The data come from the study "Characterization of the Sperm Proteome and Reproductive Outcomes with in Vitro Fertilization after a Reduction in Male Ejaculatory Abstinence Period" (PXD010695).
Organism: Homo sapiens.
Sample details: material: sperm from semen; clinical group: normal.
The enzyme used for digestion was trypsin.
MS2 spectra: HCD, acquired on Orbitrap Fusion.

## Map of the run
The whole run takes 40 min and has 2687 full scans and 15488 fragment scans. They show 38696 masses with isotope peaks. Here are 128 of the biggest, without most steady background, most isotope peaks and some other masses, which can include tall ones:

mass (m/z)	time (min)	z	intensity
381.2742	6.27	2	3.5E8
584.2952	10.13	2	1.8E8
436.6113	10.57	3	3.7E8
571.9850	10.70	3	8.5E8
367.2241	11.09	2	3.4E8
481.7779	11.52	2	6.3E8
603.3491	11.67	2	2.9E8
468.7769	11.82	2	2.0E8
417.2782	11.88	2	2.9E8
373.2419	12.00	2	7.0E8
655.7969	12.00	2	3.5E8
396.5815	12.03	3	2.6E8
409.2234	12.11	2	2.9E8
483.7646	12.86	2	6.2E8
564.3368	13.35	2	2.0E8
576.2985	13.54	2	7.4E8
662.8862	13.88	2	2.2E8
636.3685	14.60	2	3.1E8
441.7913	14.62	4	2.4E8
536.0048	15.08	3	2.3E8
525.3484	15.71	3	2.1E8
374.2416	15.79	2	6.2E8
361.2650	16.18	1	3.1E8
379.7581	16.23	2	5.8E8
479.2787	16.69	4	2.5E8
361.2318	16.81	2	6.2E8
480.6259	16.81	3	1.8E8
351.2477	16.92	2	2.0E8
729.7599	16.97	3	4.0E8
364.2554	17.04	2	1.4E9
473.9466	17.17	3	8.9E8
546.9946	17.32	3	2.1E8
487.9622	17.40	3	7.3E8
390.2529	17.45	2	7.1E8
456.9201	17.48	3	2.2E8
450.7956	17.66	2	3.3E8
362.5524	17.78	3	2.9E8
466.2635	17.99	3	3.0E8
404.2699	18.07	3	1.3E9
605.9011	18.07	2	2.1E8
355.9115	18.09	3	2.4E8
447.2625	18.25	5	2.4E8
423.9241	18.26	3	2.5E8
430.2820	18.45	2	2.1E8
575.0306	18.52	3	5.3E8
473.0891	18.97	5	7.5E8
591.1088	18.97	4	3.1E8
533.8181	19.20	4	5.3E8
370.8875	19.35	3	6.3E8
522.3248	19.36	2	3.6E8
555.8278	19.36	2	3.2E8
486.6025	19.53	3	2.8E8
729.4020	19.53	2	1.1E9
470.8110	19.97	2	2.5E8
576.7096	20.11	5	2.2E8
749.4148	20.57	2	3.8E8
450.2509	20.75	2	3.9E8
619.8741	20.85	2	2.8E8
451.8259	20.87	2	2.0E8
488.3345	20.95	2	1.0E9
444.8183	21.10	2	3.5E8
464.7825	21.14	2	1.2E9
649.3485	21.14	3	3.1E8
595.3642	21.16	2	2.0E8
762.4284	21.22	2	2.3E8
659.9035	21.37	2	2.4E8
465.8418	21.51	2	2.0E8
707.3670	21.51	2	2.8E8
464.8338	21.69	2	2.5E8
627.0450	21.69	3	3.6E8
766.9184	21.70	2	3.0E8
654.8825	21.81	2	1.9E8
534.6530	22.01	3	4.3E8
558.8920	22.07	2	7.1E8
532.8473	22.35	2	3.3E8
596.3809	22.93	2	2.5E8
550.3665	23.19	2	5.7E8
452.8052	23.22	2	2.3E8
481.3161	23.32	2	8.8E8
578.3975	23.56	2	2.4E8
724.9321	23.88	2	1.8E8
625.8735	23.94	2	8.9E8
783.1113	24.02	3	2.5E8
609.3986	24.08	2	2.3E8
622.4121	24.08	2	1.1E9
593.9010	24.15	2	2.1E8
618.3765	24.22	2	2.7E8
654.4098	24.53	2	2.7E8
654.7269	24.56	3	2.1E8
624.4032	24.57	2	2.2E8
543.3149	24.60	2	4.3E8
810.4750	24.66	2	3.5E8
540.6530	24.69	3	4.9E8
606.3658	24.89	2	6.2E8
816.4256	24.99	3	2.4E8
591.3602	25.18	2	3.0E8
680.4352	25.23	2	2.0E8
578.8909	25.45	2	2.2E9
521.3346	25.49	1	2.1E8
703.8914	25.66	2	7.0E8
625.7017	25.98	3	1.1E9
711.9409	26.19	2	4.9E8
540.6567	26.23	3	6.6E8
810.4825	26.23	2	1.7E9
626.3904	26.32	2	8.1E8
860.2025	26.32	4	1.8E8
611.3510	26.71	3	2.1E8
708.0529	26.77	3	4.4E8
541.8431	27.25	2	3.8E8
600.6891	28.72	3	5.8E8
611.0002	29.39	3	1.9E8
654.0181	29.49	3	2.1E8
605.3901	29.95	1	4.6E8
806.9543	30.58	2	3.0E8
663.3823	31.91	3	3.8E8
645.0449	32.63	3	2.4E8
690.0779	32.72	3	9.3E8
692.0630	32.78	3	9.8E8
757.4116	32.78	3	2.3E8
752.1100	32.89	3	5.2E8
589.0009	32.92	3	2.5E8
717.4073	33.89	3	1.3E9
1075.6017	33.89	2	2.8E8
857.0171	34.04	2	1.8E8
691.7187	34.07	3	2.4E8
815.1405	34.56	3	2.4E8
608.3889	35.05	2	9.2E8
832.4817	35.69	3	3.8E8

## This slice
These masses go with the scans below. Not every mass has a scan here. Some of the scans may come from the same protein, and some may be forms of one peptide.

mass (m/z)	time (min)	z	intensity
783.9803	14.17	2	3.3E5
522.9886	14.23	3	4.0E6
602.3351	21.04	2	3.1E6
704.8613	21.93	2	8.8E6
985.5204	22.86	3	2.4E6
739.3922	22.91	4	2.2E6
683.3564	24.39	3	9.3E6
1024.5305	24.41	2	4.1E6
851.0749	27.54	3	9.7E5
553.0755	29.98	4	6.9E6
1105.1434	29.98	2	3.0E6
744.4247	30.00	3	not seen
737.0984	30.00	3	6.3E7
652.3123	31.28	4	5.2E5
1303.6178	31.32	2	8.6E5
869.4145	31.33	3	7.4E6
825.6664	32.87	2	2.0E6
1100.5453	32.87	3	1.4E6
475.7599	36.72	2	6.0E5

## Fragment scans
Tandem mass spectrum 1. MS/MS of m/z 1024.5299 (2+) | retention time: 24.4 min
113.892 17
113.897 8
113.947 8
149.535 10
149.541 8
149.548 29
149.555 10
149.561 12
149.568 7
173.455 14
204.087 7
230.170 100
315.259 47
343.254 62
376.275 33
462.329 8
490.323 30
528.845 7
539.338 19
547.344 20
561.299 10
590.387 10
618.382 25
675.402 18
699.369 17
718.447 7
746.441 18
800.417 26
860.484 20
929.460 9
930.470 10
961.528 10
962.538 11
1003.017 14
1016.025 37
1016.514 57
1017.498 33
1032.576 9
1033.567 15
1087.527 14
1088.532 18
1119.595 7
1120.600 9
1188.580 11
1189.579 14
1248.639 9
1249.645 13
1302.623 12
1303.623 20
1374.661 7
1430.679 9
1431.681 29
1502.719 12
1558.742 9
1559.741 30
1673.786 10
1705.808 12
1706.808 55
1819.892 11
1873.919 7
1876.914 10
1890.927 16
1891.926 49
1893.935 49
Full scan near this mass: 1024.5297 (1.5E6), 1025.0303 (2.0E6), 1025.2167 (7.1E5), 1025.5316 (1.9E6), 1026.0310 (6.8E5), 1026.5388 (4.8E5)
Putative IDs:
* [TMT6plex]-IFGAGANTASETC[Carbamidomethyl]YK[TMT6plex] - 99%
From: Disintegrin and metalloproteinase domain-containing protein 29 (ADAM29, Q9UKF5)
Ions assigned:
intact tag	230.17
a1	315.26
b1	343.25
y1	376.28
a2	462.33
b2	490.32
y2	539.34
b3	547.34
a4	590.39
b4	618.38
b5	675.40
y3	699.37
a6	718.45
b6	746.44
y4	800.42
b7	860.48
y5	929.46
y5 isotope	930.47
b8	961.53
b8 isotope	962.54
parent-NH3(2+)	1016.03
b9	1032.58
y7	1087.53
y7 isotope	1088.53
b10	1119.60
b10 isotope	1120.60
y8	1188.58
y8 isotope	1189.58
b11	1248.64
b11 isotope	1249.65
y9	1302.62
y11	1430.68
y13	1558.74
y14	1705.81

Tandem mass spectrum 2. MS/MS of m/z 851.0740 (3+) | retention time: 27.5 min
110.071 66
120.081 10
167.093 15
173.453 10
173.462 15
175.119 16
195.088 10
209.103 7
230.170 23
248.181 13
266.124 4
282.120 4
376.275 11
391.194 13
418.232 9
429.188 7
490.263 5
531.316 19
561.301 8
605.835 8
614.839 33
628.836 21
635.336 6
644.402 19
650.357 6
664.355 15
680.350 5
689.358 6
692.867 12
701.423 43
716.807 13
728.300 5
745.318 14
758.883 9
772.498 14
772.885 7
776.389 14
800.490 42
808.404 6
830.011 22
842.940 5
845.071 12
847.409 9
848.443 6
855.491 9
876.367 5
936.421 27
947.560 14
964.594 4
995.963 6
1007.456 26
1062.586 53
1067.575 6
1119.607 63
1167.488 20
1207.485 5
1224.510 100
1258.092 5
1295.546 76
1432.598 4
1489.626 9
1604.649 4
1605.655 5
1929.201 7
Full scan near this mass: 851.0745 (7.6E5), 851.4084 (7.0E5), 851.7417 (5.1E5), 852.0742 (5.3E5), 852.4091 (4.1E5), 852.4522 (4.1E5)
Putative IDs:
* [TMT6plex]-GMLLGVFDGHAGC[Carbamidomethyl]AC[Carbamidomethyl]SQAVSER - 99%
From: [Pyruvate dehydrogenase [acetyl-transferring]]-phosphatase 1, mitochondrial (PDP1, Q9P0J1)
Ions assigned:
immonium H	110.07
immonium F	120.08
GH-CO internal	167.09
y1	175.12
GH internal	195.09
HA internal	209.10
intact tag	230.17
GHA internal	266.12
y3	391.19
b2	418.23
y4	490.26
b3	531.32
y5	561.30
b10(2+)	628.84
b4	644.40
b11(2+)	664.36
y6	689.36
b12(2+)	692.87
b5	701.42
y13(2+)	716.81
y14(2+)	745.32
a6	772.50
b13(2+)	772.89
y7	776.39
b6	800.49
b14(2+)	808.40
parent-H2O(3+)	845.07
y16(2+)	876.37
y8	936.42
b7	947.56
b17(2+)	995.96
y9	1007.46
b8	1062.59
b9	1119.61
y10	1167.49
y11-NH3	1207.49
y11	1224.51
y12	1295.55
y13	1432.60
y14	1489.63
y15	1604.65
y15 isotope	1605.66

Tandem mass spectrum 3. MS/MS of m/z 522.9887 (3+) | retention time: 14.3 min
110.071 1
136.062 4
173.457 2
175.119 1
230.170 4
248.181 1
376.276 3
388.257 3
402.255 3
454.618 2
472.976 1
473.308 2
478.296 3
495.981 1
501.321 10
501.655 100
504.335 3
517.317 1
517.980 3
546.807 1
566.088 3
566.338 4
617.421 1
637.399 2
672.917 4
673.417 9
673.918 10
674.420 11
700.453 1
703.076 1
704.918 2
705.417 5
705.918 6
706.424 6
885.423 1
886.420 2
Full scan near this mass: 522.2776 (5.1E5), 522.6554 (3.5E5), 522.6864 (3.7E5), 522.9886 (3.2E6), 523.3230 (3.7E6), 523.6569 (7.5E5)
Putative IDs:
* [TMT6plex]-K[TMT6plex]SEM[Oxidation]LQK[TMT6plex] - 90%
From: FMR1 neighbor protein (FMR1NB, Q8N0W7)
Ions assigned:
intact tag	230.17
y1	376.28
b3(2+)	402.26
parent-CH4SO(3+)	501.66
y2	504.34
parent-NH3(3+)	517.32
y3	617.42
y4-CH4SO	700.45

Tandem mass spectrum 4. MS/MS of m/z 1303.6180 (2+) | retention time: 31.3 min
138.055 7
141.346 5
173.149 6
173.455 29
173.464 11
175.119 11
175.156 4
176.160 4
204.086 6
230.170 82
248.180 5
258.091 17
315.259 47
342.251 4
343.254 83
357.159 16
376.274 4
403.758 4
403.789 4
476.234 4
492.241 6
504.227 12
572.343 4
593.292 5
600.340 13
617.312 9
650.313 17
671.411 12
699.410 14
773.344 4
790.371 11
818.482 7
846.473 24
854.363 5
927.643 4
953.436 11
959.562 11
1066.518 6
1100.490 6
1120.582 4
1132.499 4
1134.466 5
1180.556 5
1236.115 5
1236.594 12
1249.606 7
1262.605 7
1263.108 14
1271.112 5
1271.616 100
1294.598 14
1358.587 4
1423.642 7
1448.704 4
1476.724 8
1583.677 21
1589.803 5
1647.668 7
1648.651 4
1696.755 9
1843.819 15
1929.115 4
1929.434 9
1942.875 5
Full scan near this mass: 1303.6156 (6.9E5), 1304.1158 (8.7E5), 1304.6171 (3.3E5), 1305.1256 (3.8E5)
Putative IDs:
* [TMT6plex]-LPC[Carbamidomethyl]VFIC[Carbamidomethyl]ENNLYGM[Oxidation]GTSTER - 99%
From: Pyruvate dehydrogenase E1 component subunit alpha, testis-specific form, mitochondrial (PDHA2, P29803)
Ions assigned:
y1	175.12
intact tag	230.17
a1	315.26
b1	343.25
PC[Carbamidomethyl]V internal	357.16
y4	492.24
PC[Carbamidomethyl]VF internal	504.23
a3	572.34
y5	593.29
b3	600.34
PC[Carbamidomethyl]VFI internal	617.31
y6	650.31
a4	671.41
b4	699.41
y8-CH4SO	790.37
a5	818.48
b5	846.47
y8	854.36
y9-CH4SO	953.44
b6	959.56
y10-CH4SO	1066.52
y19-CH4SO(2+)	1100.49
y19(2+)	1132.50
y11-CH4SO	1180.56
parent-CH4SO(2+)	1271.62
parent-H2O(2+)	1294.60
y12	1358.59
y13-CH4SO	1423.64
b10	1476.72
y14-CH4SO	1583.68
b11	1589.80
y14	1647.67
y15-CH4SO	1696.76
y16-CH4SO	1843.82

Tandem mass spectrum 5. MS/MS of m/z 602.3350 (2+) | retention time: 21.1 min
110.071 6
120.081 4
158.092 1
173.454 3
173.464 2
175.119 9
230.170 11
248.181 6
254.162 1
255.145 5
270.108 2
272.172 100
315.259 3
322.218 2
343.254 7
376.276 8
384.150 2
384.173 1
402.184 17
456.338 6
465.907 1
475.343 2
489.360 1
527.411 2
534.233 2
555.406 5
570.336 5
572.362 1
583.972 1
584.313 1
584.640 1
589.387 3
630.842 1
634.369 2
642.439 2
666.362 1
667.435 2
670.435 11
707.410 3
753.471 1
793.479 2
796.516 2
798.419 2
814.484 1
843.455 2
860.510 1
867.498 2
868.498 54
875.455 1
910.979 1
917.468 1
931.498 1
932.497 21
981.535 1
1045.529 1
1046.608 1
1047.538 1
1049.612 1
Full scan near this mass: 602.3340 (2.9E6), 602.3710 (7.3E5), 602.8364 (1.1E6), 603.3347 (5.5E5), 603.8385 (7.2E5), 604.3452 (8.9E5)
Putative IDs:
* [TMT6plex]-LLVDM[Oxidation]DPR - 99%
From: Mitochondrial enolase superfamily member 1 (ENOSF1, Q7L5Y1)
Ions assigned:
y1-NH3	158.09
y1	175.12
intact tag	230.17
y2-H2O	254.16
y2-NH3	255.15
y2	272.17
a1	315.26
b1	343.25
b2	456.34
a3	527.41
y4	534.23
b3	555.41
parent-CH4SO(2+)	570.34
a4	642.44
b4	670.44
b5-CH4SO	753.47
b6-CH4SO	868.50
b6	932.50

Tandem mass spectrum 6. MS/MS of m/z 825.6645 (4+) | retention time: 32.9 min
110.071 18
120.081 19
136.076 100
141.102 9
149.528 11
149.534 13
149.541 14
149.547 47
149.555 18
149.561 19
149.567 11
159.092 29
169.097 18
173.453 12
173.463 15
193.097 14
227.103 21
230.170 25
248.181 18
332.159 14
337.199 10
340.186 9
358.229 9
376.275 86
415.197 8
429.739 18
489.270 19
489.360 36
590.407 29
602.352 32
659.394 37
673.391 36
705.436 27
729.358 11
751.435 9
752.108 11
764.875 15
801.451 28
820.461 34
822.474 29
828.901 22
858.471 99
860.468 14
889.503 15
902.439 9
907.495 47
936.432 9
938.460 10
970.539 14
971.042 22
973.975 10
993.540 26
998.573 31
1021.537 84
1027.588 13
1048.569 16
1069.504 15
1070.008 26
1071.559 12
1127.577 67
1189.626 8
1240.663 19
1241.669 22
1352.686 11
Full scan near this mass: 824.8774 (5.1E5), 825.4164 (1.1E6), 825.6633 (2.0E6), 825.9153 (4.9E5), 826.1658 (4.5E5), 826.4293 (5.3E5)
Putative IDs:
* [TMT6plex]-QMLAQGYPAYTTSC[Carbamidomethyl]AWLGYSDDTLK[TMT6plex] as its M+1 isotope - 99%
From: Mitochondrial enolase superfamily member 1 (ENOSF1, Q7L5Y1)
Ions assigned:
immonium Y	136.08
PA-CO internal	141.10
immonium W	159.09
PA internal	169.10
intact tag	230.17
YPA internal	332.16
b1	358.23
y1	376.28
b2	489.27
y2	489.36
y3	590.41
b3	602.35
b4	673.39
y4	705.44
b5	801.45
y5	820.46
b6	858.47
y6	907.50
y15(2+)	973.98
a7	993.54
b7	1021.54
y8	1127.58
b9	1189.63
y9	1240.66
y9 isotope	1241.67
b10	1352.69

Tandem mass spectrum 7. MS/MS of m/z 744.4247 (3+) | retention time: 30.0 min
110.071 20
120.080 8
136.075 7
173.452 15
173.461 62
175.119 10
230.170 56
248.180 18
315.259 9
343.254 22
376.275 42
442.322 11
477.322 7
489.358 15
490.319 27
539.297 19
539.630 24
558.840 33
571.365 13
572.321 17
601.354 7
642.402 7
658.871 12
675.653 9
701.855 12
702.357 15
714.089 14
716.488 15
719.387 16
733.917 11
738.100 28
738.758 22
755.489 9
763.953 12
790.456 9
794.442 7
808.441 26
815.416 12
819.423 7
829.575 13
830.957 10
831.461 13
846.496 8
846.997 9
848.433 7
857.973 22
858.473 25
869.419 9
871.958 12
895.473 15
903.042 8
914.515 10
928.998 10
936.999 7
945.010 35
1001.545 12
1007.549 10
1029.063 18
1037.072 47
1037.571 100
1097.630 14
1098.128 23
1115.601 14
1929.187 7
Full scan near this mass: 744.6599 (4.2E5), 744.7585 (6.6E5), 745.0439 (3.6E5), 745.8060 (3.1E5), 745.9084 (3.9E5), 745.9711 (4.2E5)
Putative IDs: no peptide assigned

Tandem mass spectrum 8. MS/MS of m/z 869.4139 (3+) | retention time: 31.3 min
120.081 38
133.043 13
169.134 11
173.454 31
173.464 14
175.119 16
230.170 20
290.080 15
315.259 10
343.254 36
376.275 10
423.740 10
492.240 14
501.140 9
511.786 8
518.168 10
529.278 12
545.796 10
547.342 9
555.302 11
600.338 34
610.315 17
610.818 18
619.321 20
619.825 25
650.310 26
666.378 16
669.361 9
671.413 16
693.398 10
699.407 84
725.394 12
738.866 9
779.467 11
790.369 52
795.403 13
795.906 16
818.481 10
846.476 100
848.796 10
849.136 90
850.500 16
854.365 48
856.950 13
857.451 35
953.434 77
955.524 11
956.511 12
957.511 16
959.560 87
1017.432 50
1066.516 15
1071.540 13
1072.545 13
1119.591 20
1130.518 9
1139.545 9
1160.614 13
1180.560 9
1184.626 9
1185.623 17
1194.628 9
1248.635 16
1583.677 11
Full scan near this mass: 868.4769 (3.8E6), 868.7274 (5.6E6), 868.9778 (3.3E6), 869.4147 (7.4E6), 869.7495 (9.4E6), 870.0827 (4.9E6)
The same neutral mass as scan 4, in a different charge state and at about the same time. The peaks in common include scan 4's b3, b4, b5, b6, y1, y4, y6 and y8.
Putative IDs:
* [TMT6plex]-LPC[Carbamidomethyl]VFIC[Carbamidomethyl]ENNLYGM[Oxidation]GTSTER - 99%
From: Pyruvate dehydrogenase E1 component subunit alpha, testis-specific form, mitochondrial (PDHA2, P29803)
Ions assigned:
immonium F	120.08
immonium C(cam)	133.04
y1	175.12
intact tag	230.17
C[Carbamidomethyl]E internal	290.08
a1	315.26
b1	343.25
y4	492.24
C[Carbamidomethyl]ENN internal	518.17
b3	600.34
y6	650.31
a4	671.41
b4	699.41
y8-CH4SO	790.37
a5	818.48
b5	846.48
y8	854.37
y9-CH4SO	953.43
b6	959.56
y9	1017.43
y10-CH4SO	1066.52
b7	1119.59
y10	1130.52
y11-CH4SO	1180.56
b8	1248.64
y14-CH4SO	1583.68

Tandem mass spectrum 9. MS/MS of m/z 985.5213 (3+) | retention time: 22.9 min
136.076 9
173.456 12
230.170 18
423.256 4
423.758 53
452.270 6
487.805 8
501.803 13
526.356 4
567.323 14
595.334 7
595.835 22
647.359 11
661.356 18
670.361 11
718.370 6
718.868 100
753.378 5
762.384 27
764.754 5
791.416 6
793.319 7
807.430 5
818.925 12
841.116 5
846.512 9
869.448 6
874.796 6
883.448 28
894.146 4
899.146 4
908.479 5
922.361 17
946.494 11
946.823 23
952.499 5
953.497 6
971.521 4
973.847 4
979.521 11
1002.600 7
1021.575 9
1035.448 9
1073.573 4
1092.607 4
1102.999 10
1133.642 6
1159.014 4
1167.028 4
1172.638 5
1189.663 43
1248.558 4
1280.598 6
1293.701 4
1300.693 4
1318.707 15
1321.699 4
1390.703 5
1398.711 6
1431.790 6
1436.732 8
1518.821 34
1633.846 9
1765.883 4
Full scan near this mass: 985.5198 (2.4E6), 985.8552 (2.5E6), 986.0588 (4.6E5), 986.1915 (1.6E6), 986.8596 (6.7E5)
Putative IDs:
* [TMT6plex]-SGK[TMT6plex]DGVMGMN[Deamidated]SIEPAK[TMT6plex]ETTTNV - 99%
From: Solute carrier family 2, facilitated glucose transporter member 14 (SLC2A14, Q8TDB8)
Ions assigned:
intact tag	230.17
b4(2+)	423.76
b5(2+)	452.27
b6(2+)	501.80
PAK[TMT6plex] internal	526.36
b7(2+)	567.32
y9(2+)	595.33
b8(2+)	595.84
b9(2+)	661.36
b10(2+)	718.87
b11-H2O(2+)	753.38
b11(2+)	762.38
b12(2+)	818.93
b4	846.51
b13(2+)	883.45
parent-H2O(3+)	979.52
b6	1002.60
y7	1021.58
y8	1092.61
b7	1133.64
y9	1189.66
a9	1293.70
y10-H2O	1300.69
y10	1318.71
b9	1321.70
y11	1431.79
b10	1436.73
y12	1518.82
y13	1633.85
b13	1765.88

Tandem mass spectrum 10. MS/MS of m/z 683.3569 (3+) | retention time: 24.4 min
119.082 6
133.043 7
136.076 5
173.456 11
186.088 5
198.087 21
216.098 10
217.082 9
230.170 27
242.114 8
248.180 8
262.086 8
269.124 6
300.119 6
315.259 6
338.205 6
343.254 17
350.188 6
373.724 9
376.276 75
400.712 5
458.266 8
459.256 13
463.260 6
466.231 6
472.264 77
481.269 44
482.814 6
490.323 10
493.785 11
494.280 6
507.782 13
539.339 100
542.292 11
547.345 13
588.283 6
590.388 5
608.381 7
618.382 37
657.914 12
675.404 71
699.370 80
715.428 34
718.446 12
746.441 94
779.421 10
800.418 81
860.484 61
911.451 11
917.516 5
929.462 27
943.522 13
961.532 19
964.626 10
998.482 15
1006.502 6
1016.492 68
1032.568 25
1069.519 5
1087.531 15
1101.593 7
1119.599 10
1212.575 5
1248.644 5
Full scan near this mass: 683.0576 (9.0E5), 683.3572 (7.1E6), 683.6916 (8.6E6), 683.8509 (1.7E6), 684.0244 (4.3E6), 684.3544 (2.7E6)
Same neutral mass as scan 1, at another charge and at about the same time. The peaks in common include that scan's b10, b11, y1, y2, y3, y4, y5 and y7.
Putative IDs:
* [TMT6plex]-IFGAGANTASETC[Carbamidomethyl]YK[TMT6plex] - 99%
From: Disintegrin and metalloproteinase domain-containing protein 29 (ADAM29, Q9UKF5)
Ions assigned:
immonium C(cam)	133.04
immonium Y	136.08
AN internal	186.09
NT-H2O internal	198.09
NT internal	216.10
SE internal	217.08
intact tag	230.17
TC[Carbamidomethyl] internal	262.09
a1	315.26
b1	343.25
y3(2+)	350.19
y1	376.28
y4(2+)	400.71
b2	490.32
y2	539.34
b3	547.35
a4	590.39
b4	618.38
b5	675.40
y3	699.37
a6	718.45
b6	746.44
y4	800.42
b7	860.48
y5-H2O	911.45
y5	929.46
b8-H2O	943.52
b8	961.53
y6-H2O	998.48
y6	1016.49
b9	1032.57
y7-H2O	1069.52
y7	1087.53
b10-H2O	1101.59
b10	1119.60
b11	1248.64

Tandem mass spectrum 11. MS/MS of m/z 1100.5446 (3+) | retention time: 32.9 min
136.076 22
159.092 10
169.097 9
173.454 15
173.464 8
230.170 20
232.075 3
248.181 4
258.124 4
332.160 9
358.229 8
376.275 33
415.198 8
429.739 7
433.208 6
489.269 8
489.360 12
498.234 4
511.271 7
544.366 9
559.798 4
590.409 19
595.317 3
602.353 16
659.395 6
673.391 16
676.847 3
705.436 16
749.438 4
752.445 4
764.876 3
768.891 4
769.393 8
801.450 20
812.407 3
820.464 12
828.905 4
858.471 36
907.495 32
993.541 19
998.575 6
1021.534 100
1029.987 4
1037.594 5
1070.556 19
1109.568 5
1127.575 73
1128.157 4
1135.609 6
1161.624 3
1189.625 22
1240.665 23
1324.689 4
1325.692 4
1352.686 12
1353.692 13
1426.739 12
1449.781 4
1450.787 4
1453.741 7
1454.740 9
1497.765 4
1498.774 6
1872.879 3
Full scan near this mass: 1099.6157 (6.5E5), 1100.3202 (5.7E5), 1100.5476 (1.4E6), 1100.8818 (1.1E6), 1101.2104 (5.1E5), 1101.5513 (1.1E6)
Putative IDs:
* [TMT6plex]-QMLAQGYPAYTTSC[Carbamidomethyl]AWLGYSDDTLK[TMT6plex] as its M+1 isotope - 99%
From: Mitochondrial enolase superfamily member 1 (ENOSF1, Q7L5Y1)
Ions assigned:
immonium Y	136.08
immonium W	159.09
PA internal	169.10
intact tag	230.17
C[Carbamidomethyl]A internal	232.08
AW internal	258.12
YPA internal	332.16
b1	358.23
y1	376.28
PAYT internal	433.21
b2	489.27
y2	489.36
y3	590.41
b3	602.35
b4	673.39
y4	705.44
b5	801.45
y5	820.46
b6	858.47
y6	907.50
a7	993.54
b7	1021.53
y7	1070.56
y8-H2O	1109.57
y8	1127.58
a9	1161.62
b9	1189.63
y9	1240.67
a10	1324.69
a10 isotope	1325.69
b10	1352.69
b10 isotope	1353.69
y10	1426.74
b11	1453.74
b11 isotope	1454.74
b15	1872.88

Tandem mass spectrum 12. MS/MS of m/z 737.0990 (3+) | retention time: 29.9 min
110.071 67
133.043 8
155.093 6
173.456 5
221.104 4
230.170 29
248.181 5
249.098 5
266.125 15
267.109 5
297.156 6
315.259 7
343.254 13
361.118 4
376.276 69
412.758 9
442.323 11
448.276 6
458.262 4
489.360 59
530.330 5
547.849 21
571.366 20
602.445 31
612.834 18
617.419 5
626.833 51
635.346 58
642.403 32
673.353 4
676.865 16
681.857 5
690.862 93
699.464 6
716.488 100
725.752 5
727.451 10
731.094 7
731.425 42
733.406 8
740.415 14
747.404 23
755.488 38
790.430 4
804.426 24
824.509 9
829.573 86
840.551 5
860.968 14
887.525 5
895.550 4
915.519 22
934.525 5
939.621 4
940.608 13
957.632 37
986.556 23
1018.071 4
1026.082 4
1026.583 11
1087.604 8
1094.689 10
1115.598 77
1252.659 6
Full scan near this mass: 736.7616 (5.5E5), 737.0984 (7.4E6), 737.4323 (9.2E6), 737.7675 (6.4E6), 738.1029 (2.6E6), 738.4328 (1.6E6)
Putative IDs:
* [TMT6plex]-LVEALC[Carbamidomethyl]AEHQINLIK[TMT6plex] - 99%
From: Small ribosomal subunit protein eS12 (RPS12, P25398)
Ions assigned:
immonium H	110.07
immonium C(cam)	133.04
intact tag	230.17
EH-H2O internal	249.10
HQ internal	266.13
EH internal	267.11
a1	315.26
b1	343.25
C[Carbamidomethyl]AE internal	361.12
y1	376.28
b2	442.32
y2	489.36
y7(2+)	547.85
b3	571.37
y3	602.45
b9(2+)	626.83
b4	642.40
b10-H2O(2+)	681.86
b10(2+)	690.86
y4-NH3	699.46
y4	716.49
parent-H2O(3+)	731.09
parent-NH3(3+)	731.43
b11(2+)	747.40
b5	755.49
b12(2+)	804.43
y5	829.57
b13(2+)	860.97
a6	887.53
b6	915.52
y6-NH3	940.61
y6	957.63
b7	986.56
a8	1087.60
y7	1094.69
b8	1115.60
b9	1252.66

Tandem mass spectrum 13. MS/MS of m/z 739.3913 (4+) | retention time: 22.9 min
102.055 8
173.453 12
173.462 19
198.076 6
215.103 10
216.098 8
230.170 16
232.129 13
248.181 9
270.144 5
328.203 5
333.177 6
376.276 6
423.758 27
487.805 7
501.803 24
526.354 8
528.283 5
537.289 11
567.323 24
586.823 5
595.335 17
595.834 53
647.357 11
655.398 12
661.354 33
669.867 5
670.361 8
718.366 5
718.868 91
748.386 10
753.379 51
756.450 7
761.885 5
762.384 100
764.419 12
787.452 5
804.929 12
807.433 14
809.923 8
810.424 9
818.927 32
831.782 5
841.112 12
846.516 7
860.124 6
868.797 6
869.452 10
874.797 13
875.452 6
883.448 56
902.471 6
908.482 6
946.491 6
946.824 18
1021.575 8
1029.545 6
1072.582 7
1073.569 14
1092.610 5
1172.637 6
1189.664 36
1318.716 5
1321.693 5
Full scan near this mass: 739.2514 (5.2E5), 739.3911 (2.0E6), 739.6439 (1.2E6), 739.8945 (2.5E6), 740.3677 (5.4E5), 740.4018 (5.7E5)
Same neutral mass as scan 9, in a different charge state and at about the same time. The peaks in common include that scan's b11(2+), b12(2+), b13(2+), y7, y8, y9, y9(2+) and y10.
Putative IDs:
* [TMT6plex]-SGK[TMT6plex]DGVMGMN[Deamidated]SIEPAK[TMT6plex]ETTTNV - 98%
From: Solute carrier family 2, facilitated glucose transporter member 14 (SLC2A14, Q8TDB8)
Ions assigned:
immonium E	102.06
y2-NH3	215.10
TN internal	216.10
intact tag	230.17
y2	232.13
y3	333.18
b4(2+)	423.76
b6(2+)	501.80
PAK[TMT6plex] internal	526.35
b7(2+)	567.32
b8-H2O(2+)	586.82
y9(2+)	595.34
b8(2+)	595.83
EPAK[TMT6plex] internal	655.40
b9(2+)	661.35
b10(2+)	718.87
b11-H2O(2+)	753.38
PAK[TMT6plex]ET internal	756.45
b11(2+)	762.38
b16(3+)	764.42
b17(3+)	807.43
b12-H2O(2+)	809.92
b12-H2O(2+) isotope	810.42
b12(2+)	818.93
b18(3+)	841.11
b4	846.52
b19(3+)	874.80
b13(2+)	883.45
b20(3+)	908.48
b21(3+)	946.49
b21(3+) isotope	946.82
y7	1021.58
y8	1092.61
y9	1189.66
y10	1318.72
b9	1321.69

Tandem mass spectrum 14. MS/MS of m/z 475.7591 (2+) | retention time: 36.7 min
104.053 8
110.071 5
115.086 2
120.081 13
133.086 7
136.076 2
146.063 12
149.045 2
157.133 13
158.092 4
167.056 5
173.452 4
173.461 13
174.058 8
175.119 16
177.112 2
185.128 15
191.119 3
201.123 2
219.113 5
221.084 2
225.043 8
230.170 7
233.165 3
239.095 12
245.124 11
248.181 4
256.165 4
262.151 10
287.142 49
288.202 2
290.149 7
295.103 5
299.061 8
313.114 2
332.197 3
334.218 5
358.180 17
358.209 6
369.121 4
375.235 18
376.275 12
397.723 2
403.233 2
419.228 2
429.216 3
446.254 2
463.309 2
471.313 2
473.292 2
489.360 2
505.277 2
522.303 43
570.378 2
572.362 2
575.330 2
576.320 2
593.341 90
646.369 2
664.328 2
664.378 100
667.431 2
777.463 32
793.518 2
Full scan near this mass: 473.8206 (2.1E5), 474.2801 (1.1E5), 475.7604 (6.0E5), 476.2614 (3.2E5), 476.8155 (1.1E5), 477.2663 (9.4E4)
Putative IDs:
* [Acetyl]-MLAAFISR - 99%
From: Pyruvate dehydrogenase E1 component subunit alpha, testis-specific form, mitochondrial (PDHA2, P29803)
Ions assigned:
immonium M	104.05
immonium F	120.08
a1	146.06
LA-CO internal	157.13
y1-NH3	158.09
b1	174.06
y1	175.12
LA internal	185.13
AF-CO internal	191.12
IS internal	201.12
AF internal	219.11
y2-NH3	245.12
LAA internal	256.17
y2	262.15
b2	287.14
AAF internal	290.15
AFI internal	332.20
b3	358.18
y3-NH3	358.21
y3	375.24
LAAF internal	403.23
AFIS internal	419.23
b4	429.22
y4-NH3	505.28
y4	522.30
y5-H2O	575.33
y5-NH3	576.32
y5	593.34
y6-H2O	646.37
y6	664.38
y7	777.46

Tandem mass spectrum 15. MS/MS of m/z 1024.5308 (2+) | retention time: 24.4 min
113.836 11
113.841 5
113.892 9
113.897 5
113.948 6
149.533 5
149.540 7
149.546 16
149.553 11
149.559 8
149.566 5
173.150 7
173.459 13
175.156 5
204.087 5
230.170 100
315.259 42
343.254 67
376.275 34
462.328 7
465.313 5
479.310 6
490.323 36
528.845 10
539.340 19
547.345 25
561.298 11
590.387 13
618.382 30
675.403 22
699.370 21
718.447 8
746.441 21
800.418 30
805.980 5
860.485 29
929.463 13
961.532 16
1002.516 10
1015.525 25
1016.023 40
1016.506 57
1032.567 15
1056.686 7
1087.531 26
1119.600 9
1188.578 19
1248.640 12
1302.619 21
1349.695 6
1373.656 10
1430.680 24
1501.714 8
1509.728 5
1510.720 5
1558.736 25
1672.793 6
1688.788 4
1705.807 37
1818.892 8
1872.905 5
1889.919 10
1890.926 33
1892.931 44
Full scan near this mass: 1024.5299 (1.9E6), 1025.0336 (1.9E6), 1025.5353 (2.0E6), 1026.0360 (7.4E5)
The same precursor as scan 1 and at about the same time. Shared peaks include scan 1's y4, y5, y7, y8, y9, y11, y13 and y14.
Putative IDs:
* [TMT6plex]-IFGAGANTASETC[Carbamidomethyl]YK[TMT6plex] - 99%
From: Disintegrin and metalloproteinase domain-containing protein 29 (ADAM29, Q9UKF5)
Ions assigned:
intact tag	230.17
a1	315.26
b1	343.25
y1	376.28
a2	462.33
b2	490.32
y2	539.34
b3	547.35
a4	590.39
b4	618.38
b5	675.40
y3	699.37
a6	718.45
b6	746.44
y4	800.42
b7	860.49
y5	929.46
b8	961.53
parent-H2O(2+)	1015.53
parent-NH3(2+)	1016.02
b9	1032.57
y7	1087.53
b10	1119.60
y8	1188.58
b11	1248.64
y9	1302.62
b12	1349.70
y10	1373.66
y11	1430.68
y12	1501.71
b13	1509.73
b13 isotope	1510.72
y13	1558.74
b14	1672.79
y14-NH3	1688.79
y14	1705.81

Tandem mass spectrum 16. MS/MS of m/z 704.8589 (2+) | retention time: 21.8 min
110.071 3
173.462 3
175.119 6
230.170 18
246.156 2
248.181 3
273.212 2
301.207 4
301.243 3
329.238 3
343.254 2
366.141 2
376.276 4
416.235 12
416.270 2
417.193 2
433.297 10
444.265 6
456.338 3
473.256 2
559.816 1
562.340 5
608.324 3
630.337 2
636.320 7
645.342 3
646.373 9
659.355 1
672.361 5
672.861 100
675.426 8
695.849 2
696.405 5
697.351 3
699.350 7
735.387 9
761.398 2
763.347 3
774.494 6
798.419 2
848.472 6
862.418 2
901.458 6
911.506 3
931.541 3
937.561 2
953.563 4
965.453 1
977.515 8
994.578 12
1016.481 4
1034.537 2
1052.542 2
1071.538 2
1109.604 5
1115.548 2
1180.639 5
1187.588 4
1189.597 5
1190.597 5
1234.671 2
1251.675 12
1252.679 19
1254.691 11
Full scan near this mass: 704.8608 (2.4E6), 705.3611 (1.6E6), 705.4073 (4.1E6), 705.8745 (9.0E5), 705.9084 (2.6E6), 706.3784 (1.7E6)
Putative IDs:
* [TMT6plex]-VDGM[Oxidation]DVLC[Carbamidomethyl]VR - 90%
From: Pyruvate dehydrogenase E1 component subunit alpha, testis-specific form, mitochondrial (PDHA2, P29803)
Ions assigned:
y1	175.12
intact tag	230.17
a1	301.24
b1	329.24
a2	416.27
y3-NH3	417.19
b2	444.27
y5	646.37
parent-CH4SO(2+)	672.86
parent-H2O(2+)	695.85
b5-CH4SO	699.35
y6	761.40
b5	763.35
b6-CH4SO	798.42
b6	862.42
y8-CH4SO	901.46
b7-CH4SO	911.51
y8	965.45
y9-CH4SO	1016.48
b8-CH4SO	1071.54
Apparently also in the isolation window: [TMT6plex]-ADGYVLEGK[TMT6plex] (2+, m/z 705.41): y1 376.28, b2 416.24, y2 433.30, b3 473.26, y3 562.34, b4 636.32, y4 675.43, b5 735.39, y5 774.49, b6 848.47, y6 937.56, b7 977.52, y7 994.58, b8 1034.54, y8 1109.60

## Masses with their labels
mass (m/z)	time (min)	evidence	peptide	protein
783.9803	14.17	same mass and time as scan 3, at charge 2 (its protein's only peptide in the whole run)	[TMT6plex]-K[TMT6plex]SEM[Oxidation]LQK[TMT6plex]	FMR1NB (rests on one peptide)
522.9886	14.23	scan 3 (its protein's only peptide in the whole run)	[TMT6plex]-K[TMT6plex]SEM[Oxidation]LQK[TMT6plex]	FMR1NB (rests on one peptide)
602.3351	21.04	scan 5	[TMT6plex]-LLVDM[Oxidation]DPR	ENOSF1
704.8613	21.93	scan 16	[TMT6plex]-VDGM[Oxidation]DVLC[Carbamidomethyl]VR	PDHA2
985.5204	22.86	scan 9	[TMT6plex]-SGK[TMT6plex]DGVMGMN[Deamidated]SIEPAK[TMT6plex]ETTTNV	SLC2A14
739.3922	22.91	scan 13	[TMT6plex]-SGK[TMT6plex]DGVMGMN[Deamidated]SIEPAK[TMT6plex]ETTTNV	SLC2A14
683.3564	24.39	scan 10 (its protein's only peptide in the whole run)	[TMT6plex]-IFGAGANTASETC[Carbamidomethyl]YK[TMT6plex]	ADAM29 (rests on one peptide)
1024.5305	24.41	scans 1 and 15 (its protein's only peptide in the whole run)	[TMT6plex]-IFGAGANTASETC[Carbamidomethyl]YK[TMT6plex]	ADAM29 (rests on one peptide)
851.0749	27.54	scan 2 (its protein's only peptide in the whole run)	[TMT6plex]-GMLLGVFDGHAGC[Carbamidomethyl]AC[Carbamidomethyl]SQAVSER	PDP1 (rests on one peptide)
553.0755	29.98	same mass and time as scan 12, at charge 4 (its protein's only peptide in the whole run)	[TMT6plex]-LVEALC[Carbamidomethyl]AEHQINLIK[TMT6plex]	RPS12 (rests on one peptide)
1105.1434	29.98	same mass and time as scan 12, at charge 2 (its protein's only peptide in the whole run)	[TMT6plex]-LVEALC[Carbamidomethyl]AEHQINLIK[TMT6plex]	RPS12 (rests on one peptide)
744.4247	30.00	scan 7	not assigned	-
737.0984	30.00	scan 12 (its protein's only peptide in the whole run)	[TMT6plex]-LVEALC[Carbamidomethyl]AEHQINLIK[TMT6plex]	RPS12 (rests on one peptide)
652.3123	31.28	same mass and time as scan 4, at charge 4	[TMT6plex]-LPC[Carbamidomethyl]VFIC[Carbamidomethyl]ENNLYGM[Oxidation]GTSTER	PDHA2
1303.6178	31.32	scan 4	[TMT6plex]-LPC[Carbamidomethyl]VFIC[Carbamidomethyl]ENNLYGM[Oxidation]GTSTER	PDHA2
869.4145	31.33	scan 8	[TMT6plex]-LPC[Carbamidomethyl]VFIC[Carbamidomethyl]ENNLYGM[Oxidation]GTSTER	PDHA2
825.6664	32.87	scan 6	[TMT6plex]-QMLAQGYPAYTTSC[Carbamidomethyl]AWLGYSDDTLK[TMT6plex] as its M+1 isotope	ENOSF1
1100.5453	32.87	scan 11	[TMT6plex]-QMLAQGYPAYTTSC[Carbamidomethyl]AWLGYSDDTLK[TMT6plex] as its M+1 isotope	ENOSF1
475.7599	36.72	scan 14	[Acetyl]-MLAAFISR	PDHA2

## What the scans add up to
- Scans 4, 8, 14 and 16: 3 peptides of Pyruvate dehydrogenase E1 component subunit alpha, testis-specific form, mitochondrial (PDHA2, P29803). These scans cover residues 1-8, 214-233 and 252-261 of its 388 residues.
- Scans 5, 6 and 11: 2 peptides of Mitochondrial enolase superfamily member 1 (ENOSF1, Q7L5Y1). These scans cover residues 137-144 and 181-205 of its 443 residues.